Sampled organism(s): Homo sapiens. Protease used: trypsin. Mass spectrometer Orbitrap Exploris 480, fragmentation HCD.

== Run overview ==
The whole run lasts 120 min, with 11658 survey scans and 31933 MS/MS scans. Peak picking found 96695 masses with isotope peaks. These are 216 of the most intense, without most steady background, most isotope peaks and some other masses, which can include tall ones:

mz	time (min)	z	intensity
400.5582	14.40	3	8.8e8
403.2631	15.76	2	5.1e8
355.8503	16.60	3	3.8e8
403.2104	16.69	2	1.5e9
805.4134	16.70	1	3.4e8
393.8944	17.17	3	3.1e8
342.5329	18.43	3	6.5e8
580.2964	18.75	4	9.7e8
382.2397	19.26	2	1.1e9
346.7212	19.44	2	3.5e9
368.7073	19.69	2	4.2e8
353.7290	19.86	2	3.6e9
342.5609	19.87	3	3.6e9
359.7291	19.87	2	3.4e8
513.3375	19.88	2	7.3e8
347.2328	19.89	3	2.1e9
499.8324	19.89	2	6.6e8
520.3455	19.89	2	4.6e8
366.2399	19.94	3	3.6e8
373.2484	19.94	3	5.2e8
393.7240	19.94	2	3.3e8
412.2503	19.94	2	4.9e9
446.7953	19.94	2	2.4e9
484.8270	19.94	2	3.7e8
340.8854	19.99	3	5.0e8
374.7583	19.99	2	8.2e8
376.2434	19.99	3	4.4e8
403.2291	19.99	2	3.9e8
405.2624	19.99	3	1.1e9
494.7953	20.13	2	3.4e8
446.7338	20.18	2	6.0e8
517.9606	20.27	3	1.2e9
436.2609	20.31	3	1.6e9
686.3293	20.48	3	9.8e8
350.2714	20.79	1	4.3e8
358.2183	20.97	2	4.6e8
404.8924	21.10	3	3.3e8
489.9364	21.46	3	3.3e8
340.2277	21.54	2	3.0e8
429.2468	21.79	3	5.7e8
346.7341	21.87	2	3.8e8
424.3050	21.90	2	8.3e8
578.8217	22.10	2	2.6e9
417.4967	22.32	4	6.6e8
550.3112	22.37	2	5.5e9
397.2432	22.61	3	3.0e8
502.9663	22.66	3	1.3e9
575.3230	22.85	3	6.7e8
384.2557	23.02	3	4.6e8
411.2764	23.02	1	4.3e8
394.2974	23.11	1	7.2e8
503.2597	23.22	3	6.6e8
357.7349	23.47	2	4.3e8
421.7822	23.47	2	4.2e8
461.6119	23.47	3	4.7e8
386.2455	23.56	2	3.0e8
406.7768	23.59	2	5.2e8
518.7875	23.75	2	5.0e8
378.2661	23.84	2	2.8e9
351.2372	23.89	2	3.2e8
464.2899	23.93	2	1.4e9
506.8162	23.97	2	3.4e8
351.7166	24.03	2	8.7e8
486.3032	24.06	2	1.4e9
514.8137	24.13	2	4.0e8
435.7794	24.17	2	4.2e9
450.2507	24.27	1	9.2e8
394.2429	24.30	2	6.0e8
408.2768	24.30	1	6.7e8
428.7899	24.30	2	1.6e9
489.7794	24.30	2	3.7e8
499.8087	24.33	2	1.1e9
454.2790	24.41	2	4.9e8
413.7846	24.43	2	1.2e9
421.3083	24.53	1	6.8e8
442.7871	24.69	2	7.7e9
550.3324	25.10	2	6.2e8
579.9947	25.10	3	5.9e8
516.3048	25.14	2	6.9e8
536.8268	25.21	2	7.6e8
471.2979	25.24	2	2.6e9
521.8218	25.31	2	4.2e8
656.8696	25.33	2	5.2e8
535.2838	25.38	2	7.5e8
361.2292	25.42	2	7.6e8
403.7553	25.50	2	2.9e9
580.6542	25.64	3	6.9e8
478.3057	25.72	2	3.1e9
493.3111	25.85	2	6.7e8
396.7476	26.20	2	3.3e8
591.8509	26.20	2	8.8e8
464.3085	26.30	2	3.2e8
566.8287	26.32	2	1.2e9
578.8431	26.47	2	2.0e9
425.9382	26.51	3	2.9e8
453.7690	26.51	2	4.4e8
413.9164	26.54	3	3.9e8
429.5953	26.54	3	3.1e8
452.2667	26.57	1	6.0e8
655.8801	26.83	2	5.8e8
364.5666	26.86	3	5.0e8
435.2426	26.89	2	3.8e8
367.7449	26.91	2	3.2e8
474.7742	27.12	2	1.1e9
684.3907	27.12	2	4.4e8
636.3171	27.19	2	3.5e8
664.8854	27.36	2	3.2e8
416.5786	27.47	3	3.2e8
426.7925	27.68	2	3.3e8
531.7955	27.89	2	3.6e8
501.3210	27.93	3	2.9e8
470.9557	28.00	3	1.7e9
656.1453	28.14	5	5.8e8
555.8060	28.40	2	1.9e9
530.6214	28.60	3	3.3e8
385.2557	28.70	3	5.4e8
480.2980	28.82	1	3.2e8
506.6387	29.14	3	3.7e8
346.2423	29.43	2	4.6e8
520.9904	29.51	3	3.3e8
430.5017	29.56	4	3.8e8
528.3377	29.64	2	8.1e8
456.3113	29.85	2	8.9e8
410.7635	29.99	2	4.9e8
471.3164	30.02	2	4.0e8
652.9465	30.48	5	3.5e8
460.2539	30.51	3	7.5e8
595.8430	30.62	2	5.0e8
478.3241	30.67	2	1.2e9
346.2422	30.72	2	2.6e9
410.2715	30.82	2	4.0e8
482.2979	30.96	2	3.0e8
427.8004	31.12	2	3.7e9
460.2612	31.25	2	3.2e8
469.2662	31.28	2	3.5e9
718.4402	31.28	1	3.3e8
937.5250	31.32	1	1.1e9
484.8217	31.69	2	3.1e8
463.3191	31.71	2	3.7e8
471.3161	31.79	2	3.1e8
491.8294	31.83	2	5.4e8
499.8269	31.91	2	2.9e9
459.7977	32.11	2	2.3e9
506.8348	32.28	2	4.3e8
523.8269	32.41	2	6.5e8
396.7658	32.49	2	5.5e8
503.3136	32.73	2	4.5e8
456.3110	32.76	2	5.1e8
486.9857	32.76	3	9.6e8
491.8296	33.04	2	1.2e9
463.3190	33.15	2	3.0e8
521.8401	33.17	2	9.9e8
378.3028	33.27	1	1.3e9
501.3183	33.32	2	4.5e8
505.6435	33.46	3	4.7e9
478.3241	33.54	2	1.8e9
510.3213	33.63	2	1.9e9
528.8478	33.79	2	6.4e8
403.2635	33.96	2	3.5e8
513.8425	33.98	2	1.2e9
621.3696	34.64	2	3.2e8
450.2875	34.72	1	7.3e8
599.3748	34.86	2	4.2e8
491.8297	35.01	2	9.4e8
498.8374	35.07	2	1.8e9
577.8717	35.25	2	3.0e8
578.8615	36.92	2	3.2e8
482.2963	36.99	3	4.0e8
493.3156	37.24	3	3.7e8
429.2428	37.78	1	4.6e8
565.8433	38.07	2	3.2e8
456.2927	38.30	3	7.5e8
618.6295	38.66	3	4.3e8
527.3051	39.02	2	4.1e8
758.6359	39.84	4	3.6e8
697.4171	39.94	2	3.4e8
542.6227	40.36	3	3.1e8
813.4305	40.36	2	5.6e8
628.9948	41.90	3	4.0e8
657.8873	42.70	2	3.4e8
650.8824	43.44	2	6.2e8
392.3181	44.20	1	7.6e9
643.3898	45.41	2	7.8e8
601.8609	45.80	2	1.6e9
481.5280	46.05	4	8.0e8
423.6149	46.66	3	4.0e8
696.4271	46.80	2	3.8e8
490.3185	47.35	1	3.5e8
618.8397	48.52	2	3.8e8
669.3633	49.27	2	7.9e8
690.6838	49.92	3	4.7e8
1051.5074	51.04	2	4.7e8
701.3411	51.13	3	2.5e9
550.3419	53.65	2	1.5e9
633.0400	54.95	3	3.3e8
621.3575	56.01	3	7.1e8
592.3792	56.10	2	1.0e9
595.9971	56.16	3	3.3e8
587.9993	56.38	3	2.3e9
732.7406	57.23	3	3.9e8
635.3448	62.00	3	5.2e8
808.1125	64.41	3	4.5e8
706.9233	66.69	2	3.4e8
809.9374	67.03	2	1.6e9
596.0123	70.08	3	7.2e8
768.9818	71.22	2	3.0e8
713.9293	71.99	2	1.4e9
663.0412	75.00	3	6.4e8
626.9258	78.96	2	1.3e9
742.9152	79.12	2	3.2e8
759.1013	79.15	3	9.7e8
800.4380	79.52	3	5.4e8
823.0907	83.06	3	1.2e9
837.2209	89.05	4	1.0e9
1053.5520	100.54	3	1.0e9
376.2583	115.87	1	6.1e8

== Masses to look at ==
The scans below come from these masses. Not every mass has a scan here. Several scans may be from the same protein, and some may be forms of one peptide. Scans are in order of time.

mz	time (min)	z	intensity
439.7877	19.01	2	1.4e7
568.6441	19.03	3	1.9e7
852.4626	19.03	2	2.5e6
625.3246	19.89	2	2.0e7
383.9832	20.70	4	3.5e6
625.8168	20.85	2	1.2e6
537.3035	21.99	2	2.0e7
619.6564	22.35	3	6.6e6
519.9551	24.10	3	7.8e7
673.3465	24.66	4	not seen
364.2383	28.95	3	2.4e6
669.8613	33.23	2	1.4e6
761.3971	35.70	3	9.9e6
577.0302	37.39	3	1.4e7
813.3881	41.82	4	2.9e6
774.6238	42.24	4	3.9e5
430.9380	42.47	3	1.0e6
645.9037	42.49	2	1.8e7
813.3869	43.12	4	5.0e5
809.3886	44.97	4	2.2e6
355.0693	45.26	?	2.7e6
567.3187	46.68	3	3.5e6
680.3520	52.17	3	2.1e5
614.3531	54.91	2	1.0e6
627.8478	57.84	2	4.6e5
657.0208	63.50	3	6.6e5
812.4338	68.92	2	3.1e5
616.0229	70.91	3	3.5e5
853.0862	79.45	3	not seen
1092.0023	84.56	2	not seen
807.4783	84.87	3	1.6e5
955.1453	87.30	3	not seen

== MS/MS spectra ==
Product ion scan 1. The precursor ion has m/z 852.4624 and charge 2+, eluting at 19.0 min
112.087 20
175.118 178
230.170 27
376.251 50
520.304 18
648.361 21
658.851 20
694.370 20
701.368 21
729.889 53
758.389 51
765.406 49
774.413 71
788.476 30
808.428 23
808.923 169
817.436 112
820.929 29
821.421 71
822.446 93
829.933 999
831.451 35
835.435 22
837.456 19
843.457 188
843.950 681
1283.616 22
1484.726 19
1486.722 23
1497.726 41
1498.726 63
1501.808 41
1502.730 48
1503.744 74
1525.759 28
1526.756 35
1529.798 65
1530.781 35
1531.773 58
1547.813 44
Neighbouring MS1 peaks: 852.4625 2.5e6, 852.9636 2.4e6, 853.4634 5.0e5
Candidates:
1) [TMTpro]-AGSQGGR[Dimethyl]GGGAQAAAR [0.85]
From: THO complex subunit 4 (ALYREF, Q86V81)
Peak assignments:
imm. R-NH3 112.087
y1 175.118
b1 376.251
b3 520.304
b4 648.361
b12(2+) 658.851
b13(2+) 694.370
y8 701.368
b14(2+) 729.889
y9 758.389
b15(2+) 765.406
prec-H2O(2+) 843.457
prec-NH3(2+) 843.950
a15 1501.808
b15 1529.798

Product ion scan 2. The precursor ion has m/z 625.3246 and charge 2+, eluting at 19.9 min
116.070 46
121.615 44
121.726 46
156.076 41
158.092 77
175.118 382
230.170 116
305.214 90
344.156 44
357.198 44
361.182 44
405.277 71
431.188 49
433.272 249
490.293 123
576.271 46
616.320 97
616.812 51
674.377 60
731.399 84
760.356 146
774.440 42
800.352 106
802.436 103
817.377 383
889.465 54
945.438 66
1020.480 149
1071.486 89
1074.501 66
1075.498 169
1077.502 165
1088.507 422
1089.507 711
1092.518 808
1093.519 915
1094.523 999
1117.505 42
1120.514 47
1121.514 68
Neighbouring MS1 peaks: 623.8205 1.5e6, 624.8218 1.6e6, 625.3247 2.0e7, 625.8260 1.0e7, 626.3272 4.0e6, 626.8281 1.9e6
Candidates:
1) [TMTpro]-QGPSGASGER [0.99]
From: Collagen alpha-1(I) chain (COL1A1, P02452)
Peak assignments:
y1-NH3 158.092
y1 175.118
intact tag 305.214
y3-NH3 344.156
y3 361.182
a1 405.277
y4-NH3 431.188
b1 433.272
b2 490.293
y6 576.271
prec-H2O(2+) 616.320
prec-NH3(2+) 616.812
b4 674.377
b5 731.399
y8 760.356
a6 774.440
y9-NH3 800.352
b6 802.436
y9 817.377
b7 889.465

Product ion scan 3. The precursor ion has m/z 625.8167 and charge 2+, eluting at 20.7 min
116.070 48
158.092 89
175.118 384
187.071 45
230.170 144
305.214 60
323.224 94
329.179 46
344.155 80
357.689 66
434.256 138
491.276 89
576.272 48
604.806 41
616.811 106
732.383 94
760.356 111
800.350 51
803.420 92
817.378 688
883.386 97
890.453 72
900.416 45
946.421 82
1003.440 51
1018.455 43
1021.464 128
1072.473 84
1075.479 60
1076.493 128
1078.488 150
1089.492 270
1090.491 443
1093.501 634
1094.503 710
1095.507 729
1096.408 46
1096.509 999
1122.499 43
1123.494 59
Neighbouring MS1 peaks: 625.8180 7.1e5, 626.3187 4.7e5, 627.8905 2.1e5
Relative to scan 2, the neutral mass is about 0.98 Da heavier. Recurring here: that scan's y1, y6, y8 and y9. Shifted by that mass: that scan's b1 to 434.256, b2 to 491.276, b5 to 732.383, b6 to 803.420, b7 to 890.453.
Candidates:
1) [TMTpro]-Q[Deamidated]GPSGASGER [0.99]
From: Collagen alpha-1(I) chain (COL1A1, P02452)
Peak assignments:
y1-NH3 158.092
y1 175.118
intact tag 305.214
y3-NH3 344.155
b1 434.256
b2 491.276
y6 576.272
prec-H2O(2+) 616.811
b5 732.383
y8 760.356
y9-NH3 800.350
b6 803.420
y9 817.378
b7 890.453

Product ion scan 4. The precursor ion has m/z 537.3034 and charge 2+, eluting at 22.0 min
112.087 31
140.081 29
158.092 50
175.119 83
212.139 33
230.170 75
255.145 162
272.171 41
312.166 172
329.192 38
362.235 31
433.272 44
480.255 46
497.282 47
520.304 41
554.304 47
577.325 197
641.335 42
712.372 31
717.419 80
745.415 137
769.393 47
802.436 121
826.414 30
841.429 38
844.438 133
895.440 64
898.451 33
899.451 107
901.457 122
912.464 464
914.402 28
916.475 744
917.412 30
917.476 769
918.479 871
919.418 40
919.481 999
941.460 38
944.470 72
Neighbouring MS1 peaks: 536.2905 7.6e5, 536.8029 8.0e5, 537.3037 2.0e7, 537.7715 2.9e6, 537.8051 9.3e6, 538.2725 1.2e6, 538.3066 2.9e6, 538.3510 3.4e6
Candidates:
1) [TMTpro]-GASGPAGPR [0.99]
From: Collagen alpha-1(I) chain (COL1A1, P02452)
Peak assignments:
imm. R-NH3 112.087
y1-NH3 158.092
y1 175.119
y2-NH3 255.145
y2 272.171
y3-NH3 312.166
y3 329.192
b1 362.235
b2 433.272
y5-NH3 480.255
y5 497.282
b3 520.304
y6 554.304
b4 577.325
y7 641.335
y8 712.372
a6 717.419
b6 745.415
b7 802.436

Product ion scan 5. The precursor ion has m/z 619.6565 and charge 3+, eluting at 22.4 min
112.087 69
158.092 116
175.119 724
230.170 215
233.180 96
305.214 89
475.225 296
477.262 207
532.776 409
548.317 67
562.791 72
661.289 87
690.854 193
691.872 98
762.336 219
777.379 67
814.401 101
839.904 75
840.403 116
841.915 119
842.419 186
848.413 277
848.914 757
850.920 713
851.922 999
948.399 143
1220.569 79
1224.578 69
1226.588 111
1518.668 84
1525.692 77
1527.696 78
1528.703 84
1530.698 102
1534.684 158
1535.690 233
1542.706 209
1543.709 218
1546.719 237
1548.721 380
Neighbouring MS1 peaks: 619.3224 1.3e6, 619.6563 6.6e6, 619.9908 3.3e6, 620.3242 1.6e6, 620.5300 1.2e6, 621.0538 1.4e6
Candidates:
1) [TMTpro]-GDK[TMTpro]GETGEQGDR [0.99]
From: Collagen alpha-1(I) chain (COL1A1, P02452)
Peak assignments:
imm. R-NH3 112.087
y1-NH3 158.092
y1 175.119
intact tag 305.214
y4 475.225
b2 477.262
b5(2+) 548.317
y6 661.289
y10(2+) 690.854
b8(2+) 691.872
y7 762.336
y9 948.399

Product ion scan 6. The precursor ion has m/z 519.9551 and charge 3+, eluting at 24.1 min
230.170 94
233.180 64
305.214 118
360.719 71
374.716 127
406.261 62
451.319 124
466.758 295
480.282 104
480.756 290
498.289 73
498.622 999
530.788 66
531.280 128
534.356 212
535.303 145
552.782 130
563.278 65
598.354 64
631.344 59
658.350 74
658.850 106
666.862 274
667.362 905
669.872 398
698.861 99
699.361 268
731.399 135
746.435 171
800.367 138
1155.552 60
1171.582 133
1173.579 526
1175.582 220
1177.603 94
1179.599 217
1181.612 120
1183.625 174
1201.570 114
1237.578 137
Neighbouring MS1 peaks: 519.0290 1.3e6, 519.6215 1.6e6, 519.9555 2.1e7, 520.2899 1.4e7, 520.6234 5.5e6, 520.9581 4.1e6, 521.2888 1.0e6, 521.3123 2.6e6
Candidates:
1) [TMTpro]-TEGRPDM[Oxidation]K[TMTpro] [0.90]
From: Apolipoprotein M (APOM, O95445)
Peak assignments:
intact tag 305.214
b4(2+) 374.716
b1 406.261
y1 451.319
b6(2+) 480.756
prec-CH4SO(3+) 498.622
y2-CH4SO 534.356
b2 535.303
y2 598.354
b4-NH3 731.399
y4-CH4SO 746.435

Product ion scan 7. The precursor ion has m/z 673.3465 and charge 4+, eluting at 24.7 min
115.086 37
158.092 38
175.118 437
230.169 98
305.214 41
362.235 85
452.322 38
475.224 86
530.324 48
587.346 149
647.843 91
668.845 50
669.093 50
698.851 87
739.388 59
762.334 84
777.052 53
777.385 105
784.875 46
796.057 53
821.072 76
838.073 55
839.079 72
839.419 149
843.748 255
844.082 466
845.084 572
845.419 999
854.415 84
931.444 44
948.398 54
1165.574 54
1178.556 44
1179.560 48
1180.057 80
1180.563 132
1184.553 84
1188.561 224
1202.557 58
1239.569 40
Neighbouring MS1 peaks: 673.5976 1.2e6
Candidates: not identified

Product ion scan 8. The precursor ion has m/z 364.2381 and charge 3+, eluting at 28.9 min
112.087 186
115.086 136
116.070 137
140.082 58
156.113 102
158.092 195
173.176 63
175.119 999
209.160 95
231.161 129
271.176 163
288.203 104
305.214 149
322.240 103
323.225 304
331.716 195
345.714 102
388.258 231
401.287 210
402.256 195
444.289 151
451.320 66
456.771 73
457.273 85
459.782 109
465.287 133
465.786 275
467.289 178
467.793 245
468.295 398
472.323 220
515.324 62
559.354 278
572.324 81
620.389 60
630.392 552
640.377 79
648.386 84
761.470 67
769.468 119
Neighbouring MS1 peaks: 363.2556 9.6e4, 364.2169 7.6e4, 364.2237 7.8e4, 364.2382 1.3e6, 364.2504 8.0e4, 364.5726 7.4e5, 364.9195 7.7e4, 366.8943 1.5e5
Candidates:
1) [TMTpro]-RASAILR [0.95]
2) [TMTpro]-RAASLLR [0.05]
More than one sequence is compatible with the scan.
From: Large ribosomal subunit protein eL28 (RPL28, P46779)
Peak assignments (first sequence):
imm. R-NH3 112.087
y1-NH3 158.092
y1 175.119
b1(2+) 231.161
y2-NH3 271.176
y2 288.203
intact tag 305.214
b4(2+) 345.714
y3 401.287
b5(2+) 402.256
y4 472.323
b2-NH3 515.324
y5 559.354
y6 630.392

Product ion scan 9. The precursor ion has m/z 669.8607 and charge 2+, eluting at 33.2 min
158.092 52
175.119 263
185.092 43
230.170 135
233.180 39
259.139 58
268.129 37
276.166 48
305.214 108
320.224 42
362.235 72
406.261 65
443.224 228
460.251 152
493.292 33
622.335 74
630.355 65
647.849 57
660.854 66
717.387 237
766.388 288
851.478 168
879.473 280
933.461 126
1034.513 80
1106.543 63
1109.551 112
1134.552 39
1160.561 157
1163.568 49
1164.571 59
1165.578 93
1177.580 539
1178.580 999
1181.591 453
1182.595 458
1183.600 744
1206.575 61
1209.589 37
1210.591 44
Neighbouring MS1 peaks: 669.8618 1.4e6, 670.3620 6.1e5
Candidates:
1) [TMTpro]-TSESGLPSTR [0.99]
From: Coagulation factor XI (F11, P03951)
Peak assignments:
y1-NH3 158.092
y1 175.119
y2-NH3 259.139
y2 276.166
intact tag 305.214
b1 406.261
y4-NH3 443.224
y4 460.251
b2 493.292
b3 622.335
y6 630.355
prec-H2O(2+) 660.854
y7 717.387
b5 766.388
a6 851.478
b6 879.473
y9 933.461

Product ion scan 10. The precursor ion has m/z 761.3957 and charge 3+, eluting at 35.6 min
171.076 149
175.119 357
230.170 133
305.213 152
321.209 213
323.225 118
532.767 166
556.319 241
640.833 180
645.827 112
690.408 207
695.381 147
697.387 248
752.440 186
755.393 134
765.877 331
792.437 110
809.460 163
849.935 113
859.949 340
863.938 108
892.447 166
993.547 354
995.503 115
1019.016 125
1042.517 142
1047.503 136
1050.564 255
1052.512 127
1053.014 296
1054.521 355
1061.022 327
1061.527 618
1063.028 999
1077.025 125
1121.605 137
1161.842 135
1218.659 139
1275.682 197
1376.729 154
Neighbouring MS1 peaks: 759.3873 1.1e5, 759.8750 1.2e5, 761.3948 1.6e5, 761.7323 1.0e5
Candidates:
1) [TMTpro]-SGDRGETGPAGP[Oxidation]AGPVGPVGAR [0.75]
From: Collagen alpha-1(I) chain (COL1A1, P02452), if the peptide is right
Peak assignments:
GP[Oxidation] internal 171.076
y1 175.119
intact tag 305.213
b8(2+) 532.767
y6 556.319
y8 752.440
prec-H2O(3+) 755.393
b14(2+) 765.877
y9-NH3 792.437
y9 809.460
y19(2+) 859.949
b16(2+) 863.938
b17(2+) 892.447
y11 993.547
b20(2+) 1019.016
b8-NH3 1047.503
y12 1050.564
y13 1121.605
y14 1218.659
y15 1275.682
y16 1376.729

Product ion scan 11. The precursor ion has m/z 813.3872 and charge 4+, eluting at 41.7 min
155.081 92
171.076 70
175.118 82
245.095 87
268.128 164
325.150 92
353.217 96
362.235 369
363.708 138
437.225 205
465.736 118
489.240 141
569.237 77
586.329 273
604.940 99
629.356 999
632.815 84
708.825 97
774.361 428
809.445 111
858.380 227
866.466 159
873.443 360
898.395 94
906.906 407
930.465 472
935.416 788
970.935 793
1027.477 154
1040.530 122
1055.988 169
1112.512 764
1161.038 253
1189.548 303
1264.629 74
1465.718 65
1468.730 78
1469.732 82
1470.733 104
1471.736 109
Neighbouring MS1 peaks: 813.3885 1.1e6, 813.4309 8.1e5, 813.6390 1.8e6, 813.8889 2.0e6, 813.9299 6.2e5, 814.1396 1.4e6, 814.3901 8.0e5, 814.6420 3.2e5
Candidates:
1) [TMTpro]-GPP[Oxidation]GPM[Oxidation]GPP[Oxidation]GLAGPP[Oxidation]GESGREGAP[Oxidation]GAEGSP[Oxidation]GR [0.35]
From: Collagen alpha-1(I) chain (COL1A1, P02452), if the peptide is right
Peak assignments:
GP internal 155.081
P[Oxidation]G internal 171.076
y1 175.118
PM[Oxidation] internal 245.095
PP[Oxidation]G internal 268.128
GPP[Oxidation]G internal 325.150
b1 362.235
y5 489.240
PP[Oxidation]GPM[Oxidation]G internal 569.237
y19(3+) 604.940
b4 629.356
y15(2+) 708.825
y25(3+) 774.361
b6-CH4SO 809.445
y18(2+) 858.380
b7-CH4SO 866.466
b6 873.443
y19-NH3(2+) 898.395
y19(2+) 906.906
b7 930.465
y20(2+) 935.416
y21(2+) 970.935
y22(2+) 1027.477
y23(2+) 1055.988
y24(2+) 1112.512
y26(2+) 1189.548

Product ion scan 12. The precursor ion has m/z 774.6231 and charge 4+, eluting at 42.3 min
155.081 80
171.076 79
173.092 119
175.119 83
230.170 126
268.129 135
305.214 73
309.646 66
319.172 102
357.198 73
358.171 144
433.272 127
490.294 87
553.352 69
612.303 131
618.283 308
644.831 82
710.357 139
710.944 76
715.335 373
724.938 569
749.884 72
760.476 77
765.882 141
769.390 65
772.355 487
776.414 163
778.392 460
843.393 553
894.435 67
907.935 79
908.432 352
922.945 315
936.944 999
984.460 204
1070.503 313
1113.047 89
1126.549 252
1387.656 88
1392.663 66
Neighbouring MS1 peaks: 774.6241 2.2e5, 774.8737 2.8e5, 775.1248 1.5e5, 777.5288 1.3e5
Against scan 2, the neutral mass is about 1845.83 Da heavier. Recurring here: that scan's b1, b2 and y1.
Candidates:
1) [TMTpro]-QGPSGASGERGPP[Oxidation]GP[Oxidation]M[Oxidation]GPP[Oxidation]GLAGPP[Oxidation]GESGR [0.65]
From: Collagen alpha-1(I) chain (COL1A1, P02452), if the peptide is right
Peak assignments:
GP internal 155.081
P[Oxidation]G internal 171.076
y1 175.119
GPP[Oxidation] internal 268.129
intact tag 305.214
y6(2+) 309.646
y3 319.172
y7(2+) 358.171
b1 433.272
b2 490.294
y13(2+) 612.303
y6 618.283
b11(2+) 644.831
y7 715.335
b13(2+) 749.884
b14-H2O(2+) 769.390
y8 772.355
b14(2+) 778.392
y9 843.393
b16(2+) 908.432
b17(2+) 936.944
b20(2+) 1070.503
y12 1126.549

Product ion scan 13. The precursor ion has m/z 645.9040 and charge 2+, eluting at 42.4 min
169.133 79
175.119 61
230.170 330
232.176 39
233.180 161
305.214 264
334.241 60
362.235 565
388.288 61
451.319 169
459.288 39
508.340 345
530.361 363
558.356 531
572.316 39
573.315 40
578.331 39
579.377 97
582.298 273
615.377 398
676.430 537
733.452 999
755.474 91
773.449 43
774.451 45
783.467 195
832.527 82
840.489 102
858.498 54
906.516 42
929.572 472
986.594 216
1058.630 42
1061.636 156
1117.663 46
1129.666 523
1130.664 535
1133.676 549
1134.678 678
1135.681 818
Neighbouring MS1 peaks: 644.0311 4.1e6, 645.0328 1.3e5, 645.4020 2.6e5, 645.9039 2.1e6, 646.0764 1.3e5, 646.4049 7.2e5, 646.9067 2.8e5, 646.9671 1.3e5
Candidates:
1) [TMTpro]-GPVGPAGK[TMTpro] [0.99]
From: Collagen alpha-1(I) chain (COL1A1, P02452) (or a close relative)
Peak assignments:
intact tag 305.214
a1 334.241
b1 362.235
y1 451.319
b2 459.288
y2 508.340
a3 530.361
b3 558.356
y3 579.377
b4 615.377
y4 676.430
y5 733.452
a6 755.474
b6 783.467
y6 832.527
b7 840.489
y7 929.572

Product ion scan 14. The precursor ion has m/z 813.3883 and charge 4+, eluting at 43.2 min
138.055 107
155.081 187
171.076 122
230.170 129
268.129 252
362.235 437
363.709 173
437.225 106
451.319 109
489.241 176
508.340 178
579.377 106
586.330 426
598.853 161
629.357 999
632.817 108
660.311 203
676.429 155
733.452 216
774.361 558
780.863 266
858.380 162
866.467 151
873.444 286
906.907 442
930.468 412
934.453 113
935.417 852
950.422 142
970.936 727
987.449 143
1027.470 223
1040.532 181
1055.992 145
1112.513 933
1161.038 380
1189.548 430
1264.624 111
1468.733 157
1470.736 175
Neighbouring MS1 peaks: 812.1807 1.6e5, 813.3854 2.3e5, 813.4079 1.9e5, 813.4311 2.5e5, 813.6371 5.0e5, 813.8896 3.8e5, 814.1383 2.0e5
Candidates:
1) [TMTpro]-GPP[Oxidation]GPM[Oxidation]GPP[Oxidation]GLAGPP[Oxidation]GESGREGAP[Oxidation]GAEGSP[Oxidation]GR [0.30]
From: Collagen alpha-1(I) chain (COL1A1, P02452), if the peptide is right
Peak assignments:
GP internal 155.081
P[Oxidation]G internal 171.076
PP[Oxidation]G internal 268.129
b1 362.235
y5 489.241
b4 629.357
y25(3+) 774.361
y18(2+) 858.380
b7-CH4SO 866.467
b6 873.444
y19(2+) 906.907
b7 930.468
y20(2+) 935.417
y21(2+) 970.936
y11 987.449
y22(2+) 1027.470
y23(2+) 1055.992
y24(2+) 1112.513
y26(2+) 1189.548

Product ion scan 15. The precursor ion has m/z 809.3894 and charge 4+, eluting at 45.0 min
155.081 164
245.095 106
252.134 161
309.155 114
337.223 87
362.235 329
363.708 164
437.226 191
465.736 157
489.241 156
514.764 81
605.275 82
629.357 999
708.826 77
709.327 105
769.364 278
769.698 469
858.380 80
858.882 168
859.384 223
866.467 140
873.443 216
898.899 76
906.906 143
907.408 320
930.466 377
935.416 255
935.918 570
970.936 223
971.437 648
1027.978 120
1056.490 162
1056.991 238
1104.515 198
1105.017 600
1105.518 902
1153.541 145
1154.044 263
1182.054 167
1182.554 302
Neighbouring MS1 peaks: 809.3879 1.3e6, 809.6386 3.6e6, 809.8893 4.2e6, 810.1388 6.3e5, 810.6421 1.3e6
Candidates:
1) [TMTpro]-GPP[Oxidation]GPM[Oxidation]GPPGLAGPP[Oxidation]GESGREGAP[Oxidation]GAEGSP[Oxidation]GR [0.35]
From: Collagen alpha-1(I) chain (COL1A1, P02452), if the peptide is right
Peak assignments:
GPP internal 252.134
GPPG internal 309.155
b1 362.235
y5 489.241
b4 629.357
y15(2+) 708.826
y15(2+) isotope 709.327
y18(2+) 858.380
y9 859.384
b7-CH4SO 866.467
b6 873.443
y19(2+) 906.906
b7 930.466
y20(2+) 935.416
y21(2+) 970.936
y24(2+) 1104.515

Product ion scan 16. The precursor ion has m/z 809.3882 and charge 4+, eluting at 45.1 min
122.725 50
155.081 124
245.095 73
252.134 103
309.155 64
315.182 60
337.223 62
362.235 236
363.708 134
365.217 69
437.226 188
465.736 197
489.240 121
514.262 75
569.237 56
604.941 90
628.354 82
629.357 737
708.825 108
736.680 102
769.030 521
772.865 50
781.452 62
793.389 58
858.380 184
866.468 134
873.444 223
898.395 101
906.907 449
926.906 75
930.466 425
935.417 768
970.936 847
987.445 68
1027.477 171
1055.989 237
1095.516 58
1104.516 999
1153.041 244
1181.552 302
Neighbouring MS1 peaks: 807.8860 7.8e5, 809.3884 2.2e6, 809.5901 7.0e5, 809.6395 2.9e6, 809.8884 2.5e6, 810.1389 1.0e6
Candidates:
1) [TMTpro]-GPP[Oxidation]GPM[Oxidation]GPPGLAGPP[Oxidation]GESGREGAP[Oxidation]GAEGSP[Oxidation]GR [0.35]
From: Collagen alpha-1(I) chain (COL1A1, P02452), if the peptide is right
Peak assignments:
GP internal 155.081
PM[Oxidation] internal 245.095
GPP internal 252.134
GPPG internal 309.155
b1 362.235
PPGL internal 365.217
y5 489.240
PP[Oxidation]GPM[Oxidation]G internal 569.237
y19(3+) 604.941
b4 629.357
y15(2+) 708.825
y24(3+) 736.680
y25(3+) 769.030
prec-CH4SO(4+) 793.389
y18(2+) 858.380
b7-CH4SO 866.468
b6 873.444
y19-NH3(2+) 898.395
y19(2+) 906.907
y20-NH3(2+) 926.906
b7 930.466
y20(2+) 935.417
y21(2+) 970.936
y11 987.445
y22(2+) 1027.477
y23(2+) 1055.989
y24-H2O(2+) 1095.516
y24(2+) 1104.516
y26(2+) 1181.552

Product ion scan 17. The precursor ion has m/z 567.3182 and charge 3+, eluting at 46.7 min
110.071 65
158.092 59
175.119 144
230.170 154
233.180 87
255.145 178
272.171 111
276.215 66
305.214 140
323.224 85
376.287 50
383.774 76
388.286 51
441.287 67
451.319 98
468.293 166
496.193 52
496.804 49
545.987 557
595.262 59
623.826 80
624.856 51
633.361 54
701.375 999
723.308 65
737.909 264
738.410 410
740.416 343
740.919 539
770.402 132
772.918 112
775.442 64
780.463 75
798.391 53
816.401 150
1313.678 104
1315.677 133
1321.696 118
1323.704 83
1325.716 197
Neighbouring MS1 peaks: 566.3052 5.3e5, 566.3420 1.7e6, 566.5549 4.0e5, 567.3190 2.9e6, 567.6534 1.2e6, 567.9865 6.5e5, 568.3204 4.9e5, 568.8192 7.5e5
Candidates:
1) [TMTpro]-M[Oxidation]K[TMTpro]DGLC[Carbamidomethyl]VPR [0.99]
From: Apolipoprotein M (APOM, O95445)
Peak assignments:
y1-NH3 158.092
y1 175.119
y2-NH3 255.145
y2 272.171
intact tag 305.214
prec-CH4SO(3+) 545.987
y8(2+) 624.856
y6 701.375
y7-H2O 798.391
y7 816.401

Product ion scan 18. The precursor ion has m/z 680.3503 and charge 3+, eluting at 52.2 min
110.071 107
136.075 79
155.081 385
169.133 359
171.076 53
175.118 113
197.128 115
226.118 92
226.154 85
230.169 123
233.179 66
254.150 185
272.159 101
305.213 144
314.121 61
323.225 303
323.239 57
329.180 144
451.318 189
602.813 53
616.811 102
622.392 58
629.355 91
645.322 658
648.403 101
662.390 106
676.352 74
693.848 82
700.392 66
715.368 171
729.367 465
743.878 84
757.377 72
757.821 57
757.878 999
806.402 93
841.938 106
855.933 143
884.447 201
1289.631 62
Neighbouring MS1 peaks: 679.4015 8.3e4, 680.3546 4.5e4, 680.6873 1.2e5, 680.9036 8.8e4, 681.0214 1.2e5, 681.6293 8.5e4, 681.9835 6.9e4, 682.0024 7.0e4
Candidates:
1) [TMTpro]-SGDRGETGPAGPAGPVGPVG [0.90]
From: Collagen alpha-1(I) chain (COL1A1, P02452)
Peak assignments:
GP internal 155.081
PV-CO internal 169.133
PV internal 197.128
GPA internal 226.118
y3-H2O 254.150
y3 272.159
intact tag 305.213
y4 329.180
b10(2+) 616.811
b11(2+) 645.322
b12(2+) 693.848
b13(2+) 729.367
b14(2+) 757.878
b15(2+) 806.402
b16(2+) 855.933
b17(2+) 884.447
b11 1289.631

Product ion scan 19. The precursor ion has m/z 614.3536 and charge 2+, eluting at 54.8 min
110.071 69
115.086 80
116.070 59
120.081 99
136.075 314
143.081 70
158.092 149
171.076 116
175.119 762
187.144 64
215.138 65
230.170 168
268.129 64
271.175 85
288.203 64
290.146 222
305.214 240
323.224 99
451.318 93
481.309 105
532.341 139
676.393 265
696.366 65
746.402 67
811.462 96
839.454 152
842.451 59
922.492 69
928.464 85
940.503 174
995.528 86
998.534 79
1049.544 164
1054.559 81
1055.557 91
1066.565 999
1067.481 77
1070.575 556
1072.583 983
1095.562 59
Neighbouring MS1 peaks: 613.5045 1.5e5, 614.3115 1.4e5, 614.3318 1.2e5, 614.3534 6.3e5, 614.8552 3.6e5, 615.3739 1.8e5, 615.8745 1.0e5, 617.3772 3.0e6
Candidates:
1) [TMTpro]-GGISGYTLR [0.99]
From: Coagulation factor XI (F11, P03951)
Peak assignments:
imm. Y 136.075
y1-NH3 158.092
y1 175.119
y2-NH3 271.175
y2 288.203
intact tag 305.214
b3 532.341
b5 676.393
y6 696.366
a6 811.462
b6 839.454
b7-H2O 922.492
b7 940.503

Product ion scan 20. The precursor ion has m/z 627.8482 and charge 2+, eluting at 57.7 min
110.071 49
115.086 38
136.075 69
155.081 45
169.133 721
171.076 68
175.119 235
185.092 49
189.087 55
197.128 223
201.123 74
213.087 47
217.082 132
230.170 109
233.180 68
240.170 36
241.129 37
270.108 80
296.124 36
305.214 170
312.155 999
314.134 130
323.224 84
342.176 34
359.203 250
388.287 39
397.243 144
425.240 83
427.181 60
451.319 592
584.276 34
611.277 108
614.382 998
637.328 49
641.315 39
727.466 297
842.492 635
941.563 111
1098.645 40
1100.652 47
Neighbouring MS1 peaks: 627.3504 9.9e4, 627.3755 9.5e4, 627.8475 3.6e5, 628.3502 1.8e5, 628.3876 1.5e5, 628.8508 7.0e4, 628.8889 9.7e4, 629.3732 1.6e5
Candidates:
1) TDPVDIYK[TMTpro] [0.99]
From: Ras GTPase-activating-like protein IQGAP1 (IQGAP1, P46940)
Peak assignments:
imm. Y 136.075
PV-CO internal 169.133
DP-CO internal 185.092
a2 189.087
PV internal 197.128
DP internal 213.087
b2 217.082
b3-H2O 296.124
intact tag 305.214
DPV internal 312.155
b3 314.134
PVDI internal 425.240
DPVD internal 427.181
y1 451.319
y2 614.382
b6 641.315
y3 727.466
y4 842.492
y5 941.563

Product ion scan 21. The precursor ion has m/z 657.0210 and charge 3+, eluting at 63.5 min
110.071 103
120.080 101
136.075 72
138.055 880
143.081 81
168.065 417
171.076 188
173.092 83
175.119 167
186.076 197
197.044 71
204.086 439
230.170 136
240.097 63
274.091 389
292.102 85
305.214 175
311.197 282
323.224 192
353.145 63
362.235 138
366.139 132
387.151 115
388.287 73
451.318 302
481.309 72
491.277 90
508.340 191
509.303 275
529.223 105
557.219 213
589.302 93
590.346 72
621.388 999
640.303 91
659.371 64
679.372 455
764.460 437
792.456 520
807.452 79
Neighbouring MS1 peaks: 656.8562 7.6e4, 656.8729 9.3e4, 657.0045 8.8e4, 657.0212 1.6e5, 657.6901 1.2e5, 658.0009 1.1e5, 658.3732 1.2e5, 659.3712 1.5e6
Candidates:
1) [TMTpro]-GFP[Oxidation]GLP[Oxidation]GP[Oxidation]SGEP[Oxidation]GK[TMTpro] [0.75]
From: Collagen alpha-1(I) chain (COL1A1, P02452) (or a close relative), if the peptide is right
Peak assignments:
imm. F 120.080
P[Oxidation]G-CO internal 143.081
P[Oxidation]G internal 171.076
intact tag 305.214
y3(2+) 311.197
b1 362.235
P[Oxidation]SGE internal 387.151
y1 451.318
a2 481.309
y2 508.340
b2 509.303
P[Oxidation]GP[Oxidation]SGE internal 557.219
y9(2+) 589.302
y3 621.388
b4 679.372
a5 764.460
b5 792.456
y5 807.452

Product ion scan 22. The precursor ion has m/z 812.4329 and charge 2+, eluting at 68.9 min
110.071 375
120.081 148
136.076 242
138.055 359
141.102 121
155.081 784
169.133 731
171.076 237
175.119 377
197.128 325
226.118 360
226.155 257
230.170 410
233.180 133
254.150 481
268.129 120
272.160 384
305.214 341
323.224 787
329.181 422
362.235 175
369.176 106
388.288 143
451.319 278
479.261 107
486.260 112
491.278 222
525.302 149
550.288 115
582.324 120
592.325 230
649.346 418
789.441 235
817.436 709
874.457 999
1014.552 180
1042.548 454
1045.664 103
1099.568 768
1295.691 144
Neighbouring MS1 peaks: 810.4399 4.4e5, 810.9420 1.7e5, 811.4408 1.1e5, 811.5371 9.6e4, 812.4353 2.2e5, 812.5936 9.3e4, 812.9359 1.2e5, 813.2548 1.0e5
Relative to scan 18, the neutral mass is about 415.18 Da lighter. The peaks in common include that scan's y3 and y4. Shifted by that mass: scan 18's b11 to 874.457 (b7 here).
Candidates:
1) [TMTpro]-GETGPAGPAGPVGPVG [0.99]
From: Collagen alpha-1(I) chain (COL1A1, P02452)
Peak assignments:
GPA internal 226.118
y3-H2O 254.150
y3 272.160
intact tag 305.214
y4 329.181
b1 362.235
PAGPVG internal 479.261
b2 491.278
y6 525.302
y7 582.324
b3 592.325
b4 649.346
a6 789.441
b6 817.436
b7 874.457
a9 1014.552
b9 1042.548
b10 1099.568
b12 1295.691

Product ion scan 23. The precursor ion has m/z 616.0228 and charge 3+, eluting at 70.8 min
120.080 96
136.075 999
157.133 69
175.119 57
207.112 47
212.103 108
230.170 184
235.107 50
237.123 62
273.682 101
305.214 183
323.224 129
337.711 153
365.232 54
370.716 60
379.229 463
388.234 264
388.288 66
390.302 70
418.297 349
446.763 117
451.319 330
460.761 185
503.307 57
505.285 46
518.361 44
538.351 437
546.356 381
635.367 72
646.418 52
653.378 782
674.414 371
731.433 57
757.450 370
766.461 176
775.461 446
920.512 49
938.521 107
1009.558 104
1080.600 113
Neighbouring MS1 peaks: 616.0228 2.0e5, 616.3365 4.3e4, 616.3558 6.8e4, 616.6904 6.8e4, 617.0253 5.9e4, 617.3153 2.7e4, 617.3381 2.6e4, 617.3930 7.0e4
Candidates:
1) [TMTpro]-LQQTYAALN[Deamidated]SK[TMTpro] [0.99]
From: Ras GTPase-activating-like protein IQGAP1 (IQGAP1, P46940)
Peak assignments:
imm. Y 136.075
YA-CO internal 207.112
YA internal 235.107
intact tag 305.214
a1 390.302
b1 418.297
y1 451.319
a2 518.361
y2 538.351
b2 546.356
y3-H2O 635.367
a3 646.418
y3 653.378
b3 674.414
b4-H2O 757.450
y4 766.461
b4 775.461
b5-H2O 920.512
b5 938.521
b6 1009.558
b7 1080.600

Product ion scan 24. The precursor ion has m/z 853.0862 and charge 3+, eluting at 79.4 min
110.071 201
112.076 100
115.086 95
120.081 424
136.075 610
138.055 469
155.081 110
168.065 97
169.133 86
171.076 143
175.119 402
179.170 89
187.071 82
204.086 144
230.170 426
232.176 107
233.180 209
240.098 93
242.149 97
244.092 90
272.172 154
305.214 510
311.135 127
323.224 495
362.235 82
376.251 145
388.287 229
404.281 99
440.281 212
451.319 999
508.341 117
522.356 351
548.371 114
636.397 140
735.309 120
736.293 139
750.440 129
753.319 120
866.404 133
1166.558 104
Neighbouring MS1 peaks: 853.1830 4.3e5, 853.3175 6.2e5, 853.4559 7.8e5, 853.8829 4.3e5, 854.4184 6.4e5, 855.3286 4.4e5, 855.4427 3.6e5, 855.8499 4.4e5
Candidates:
1) QFYDQALQQAVVDDDANNAK[TMTpro] [0.90]
From: CD81 antigen (CD81, P60033)
Peak assignments:
imm. F 120.081
imm. Y 136.075
intact tag 305.214
y1 451.319
y2 522.356
y3 636.397
b6-H2O 735.309
b6-NH3 736.293
y4 750.440
b6 753.319
b7 866.404
y8 1166.558

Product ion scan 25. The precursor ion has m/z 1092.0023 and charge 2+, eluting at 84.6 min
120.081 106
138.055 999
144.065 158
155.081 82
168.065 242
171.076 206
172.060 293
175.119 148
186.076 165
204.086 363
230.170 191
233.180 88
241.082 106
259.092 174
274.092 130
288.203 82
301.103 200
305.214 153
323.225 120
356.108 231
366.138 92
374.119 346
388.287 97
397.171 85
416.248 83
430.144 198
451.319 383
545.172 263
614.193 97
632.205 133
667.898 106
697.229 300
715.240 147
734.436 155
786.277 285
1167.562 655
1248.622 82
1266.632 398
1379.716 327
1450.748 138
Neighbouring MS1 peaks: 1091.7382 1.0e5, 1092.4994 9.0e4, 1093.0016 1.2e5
Candidates: unassigned

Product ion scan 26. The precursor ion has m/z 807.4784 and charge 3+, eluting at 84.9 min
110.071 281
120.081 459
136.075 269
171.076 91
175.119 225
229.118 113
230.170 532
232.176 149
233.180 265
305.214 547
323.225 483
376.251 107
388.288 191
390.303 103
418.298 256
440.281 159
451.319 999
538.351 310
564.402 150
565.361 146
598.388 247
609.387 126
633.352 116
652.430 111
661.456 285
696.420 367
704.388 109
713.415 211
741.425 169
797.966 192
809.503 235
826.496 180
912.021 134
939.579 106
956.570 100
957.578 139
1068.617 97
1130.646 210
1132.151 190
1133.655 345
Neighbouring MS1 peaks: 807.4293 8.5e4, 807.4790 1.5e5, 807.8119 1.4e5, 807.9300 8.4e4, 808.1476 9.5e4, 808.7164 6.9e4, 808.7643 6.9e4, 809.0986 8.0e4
Candidates:
1) [TMTpro]-ISESAK[TMTpro]QELIDFK[TMTpro] [0.99]
From: Sorting nexin-6 (SNX6, Q9UNH7)
Peak assignments:
imm. F 120.081
intact tag 305.214
a1 390.303
b1 418.298
y1 451.319
y2 598.388
y3 713.415
b8(2+) 741.425
b9(2+) 797.966
y4 826.496
b11(2+) 912.021
y5 939.579
y6 1068.617

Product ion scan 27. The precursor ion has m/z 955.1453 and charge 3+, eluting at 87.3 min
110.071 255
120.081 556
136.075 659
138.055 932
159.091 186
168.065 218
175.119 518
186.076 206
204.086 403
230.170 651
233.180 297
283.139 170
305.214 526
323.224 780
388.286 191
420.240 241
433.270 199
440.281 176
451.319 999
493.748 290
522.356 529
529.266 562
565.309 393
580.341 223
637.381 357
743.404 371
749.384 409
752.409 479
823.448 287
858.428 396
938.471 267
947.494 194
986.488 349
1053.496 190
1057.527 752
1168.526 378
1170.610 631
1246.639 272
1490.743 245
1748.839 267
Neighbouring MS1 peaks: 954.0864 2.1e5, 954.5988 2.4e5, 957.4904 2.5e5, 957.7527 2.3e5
Candidates:
1) [TMTpro]-QFYDQALQQAVVDDDAN[Deamidated]N[Deamidated]AK[TMTpro] [0.99]
From: CD81 antigen (CD81, P60033)
Peak assignments:
imm. F 120.081
imm. Y 136.075
intact tag 305.214
b1 433.270
y1 451.319
y2 522.356
b2 580.341
y3 637.381
b3 743.404
y4 752.409
y5 823.448
b4 858.428
y6 938.471
b5 986.488
y7 1053.496
b6 1057.527
y8 1168.526
b7 1170.610

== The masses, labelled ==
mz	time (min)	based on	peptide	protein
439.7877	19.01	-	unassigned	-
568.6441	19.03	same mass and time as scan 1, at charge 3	[TMTpro]-AGSQGGR[Dimethyl]GGGAQAAAR	ALYREF
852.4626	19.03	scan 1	[TMTpro]-AGSQGGR[Dimethyl]GGGAQAAAR	ALYREF
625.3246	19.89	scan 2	[TMTpro]-QGPSGASGER	COL1A1
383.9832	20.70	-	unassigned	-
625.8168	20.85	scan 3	[TMTpro]-Q[Deamidated]GPSGASGER	COL1A1
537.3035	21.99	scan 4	[TMTpro]-GASGPAGPR	COL1A1
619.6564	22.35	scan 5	[TMTpro]-GDK[TMTpro]GETGEQGDR	COL1A1
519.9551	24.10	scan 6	[TMTpro]-TEGRPDM[Oxidation]K[TMTpro]	APOM
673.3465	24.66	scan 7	unassigned	-
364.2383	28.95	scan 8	[TMTpro]-RASAILR	RPL28
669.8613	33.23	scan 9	[TMTpro]-TSESGLPSTR	F11
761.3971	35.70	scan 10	[TMTpro]-SGDRGETGPAGP[Oxidation]AGPVGPVGAR (uncertain)	COL1A1, if the peptide is right
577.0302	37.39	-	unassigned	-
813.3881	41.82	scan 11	[TMTpro]-GPP[Oxidation]GPM[Oxidation]GPP[Oxidation]GLAGPP[Oxidation]GESGREGAP[Oxidation]GAEGSP[Oxidation]GR (only a guess)	COL1A1, if the peptide is right
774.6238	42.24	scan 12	[TMTpro]-QGPSGASGERGPP[Oxidation]GP[Oxidation]M[Oxidation]GPP[Oxidation]GLAGPP[Oxidation]GESGR (uncertain)	COL1A1, if the peptide is right
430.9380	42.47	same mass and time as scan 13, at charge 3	[TMTpro]-GPVGPAGK[TMTpro]	COL1A1 (or a close relative)
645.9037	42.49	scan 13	[TMTpro]-GPVGPAGK[TMTpro]	COL1A1 (or a close relative)
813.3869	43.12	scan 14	[TMTpro]-GPP[Oxidation]GPM[Oxidation]GPP[Oxidation]GLAGPP[Oxidation]GESGREGAP[Oxidation]GAEGSP[Oxidation]GR (only a guess)	COL1A1, if the peptide is right
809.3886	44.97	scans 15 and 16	[TMTpro]-GPP[Oxidation]GPM[Oxidation]GPPGLAGPP[Oxidation]GESGREGAP[Oxidation]GAEGSP[Oxidation]GR (only a guess)	COL1A1, if the peptide is right
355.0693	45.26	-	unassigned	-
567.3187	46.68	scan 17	[TMTpro]-M[Oxidation]K[TMTpro]DGLC[Carbamidomethyl]VPR	APOM
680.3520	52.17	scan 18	[TMTpro]-SGDRGETGPAGPAGPVGPVG	COL1A1
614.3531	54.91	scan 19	[TMTpro]-GGISGYTLR	F11
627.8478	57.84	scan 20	TDPVDIYK[TMTpro]	IQGAP1
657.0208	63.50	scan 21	[TMTpro]-GFP[Oxidation]GLP[Oxidation]GP[Oxidation]SGEP[Oxidation]GK[TMTpro] (uncertain)	COL1A1 (or a close relative), if the peptide is right
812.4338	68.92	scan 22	[TMTpro]-GETGPAGPAGPVGPVG	COL1A1
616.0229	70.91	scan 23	[TMTpro]-LQQTYAALN[Deamidated]SK[TMTpro]	IQGAP1
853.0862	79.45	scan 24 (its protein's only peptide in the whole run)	QFYDQALQQAVVDDDANNAK[TMTpro]	CD81 (rests on one peptide)
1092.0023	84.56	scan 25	unassigned	-
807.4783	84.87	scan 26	[TMTpro]-ISESAK[TMTpro]QELIDFK[TMTpro]	SNX6
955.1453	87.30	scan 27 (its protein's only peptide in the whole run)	[TMTpro]-QFYDQALQQAVVDDDAN[Deamidated]N[Deamidated]AK[TMTpro]	CD81 (rests on one peptide)

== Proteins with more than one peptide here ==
- Scans 2, 3, 4, 5, 13, 18 and 22: 6 peptides of Collagen alpha-1(I) chain (COL1A1, P02452). These scans cover residues 985-994, 1055-1082, 1094-1105 and 1133-1141 of its 1464 residues. 1 of the peptides could also come from a close relative. Scans 10, 11, 12, 14, 15, 16 and 21 may belong here too.
- Scans 6 and 17: 2 peptides of Apolipoprotein M (APOM, O95445). These scans cover residues 90-98 and 113-120 of its 188 residues.
- Scans 9 and 19: 2 peptides of Coagulation factor XI (F11, P03951). These scans cover residues 259-268 and 364-372 of its 625 residues.
- Scans 20 and 23: 2 peptides of Ras GTPase-activating-like protein IQGAP1 (IQGAP1, P46940). These scans cover residues 1089-1096 and 1506-1516 of its 1657 residues.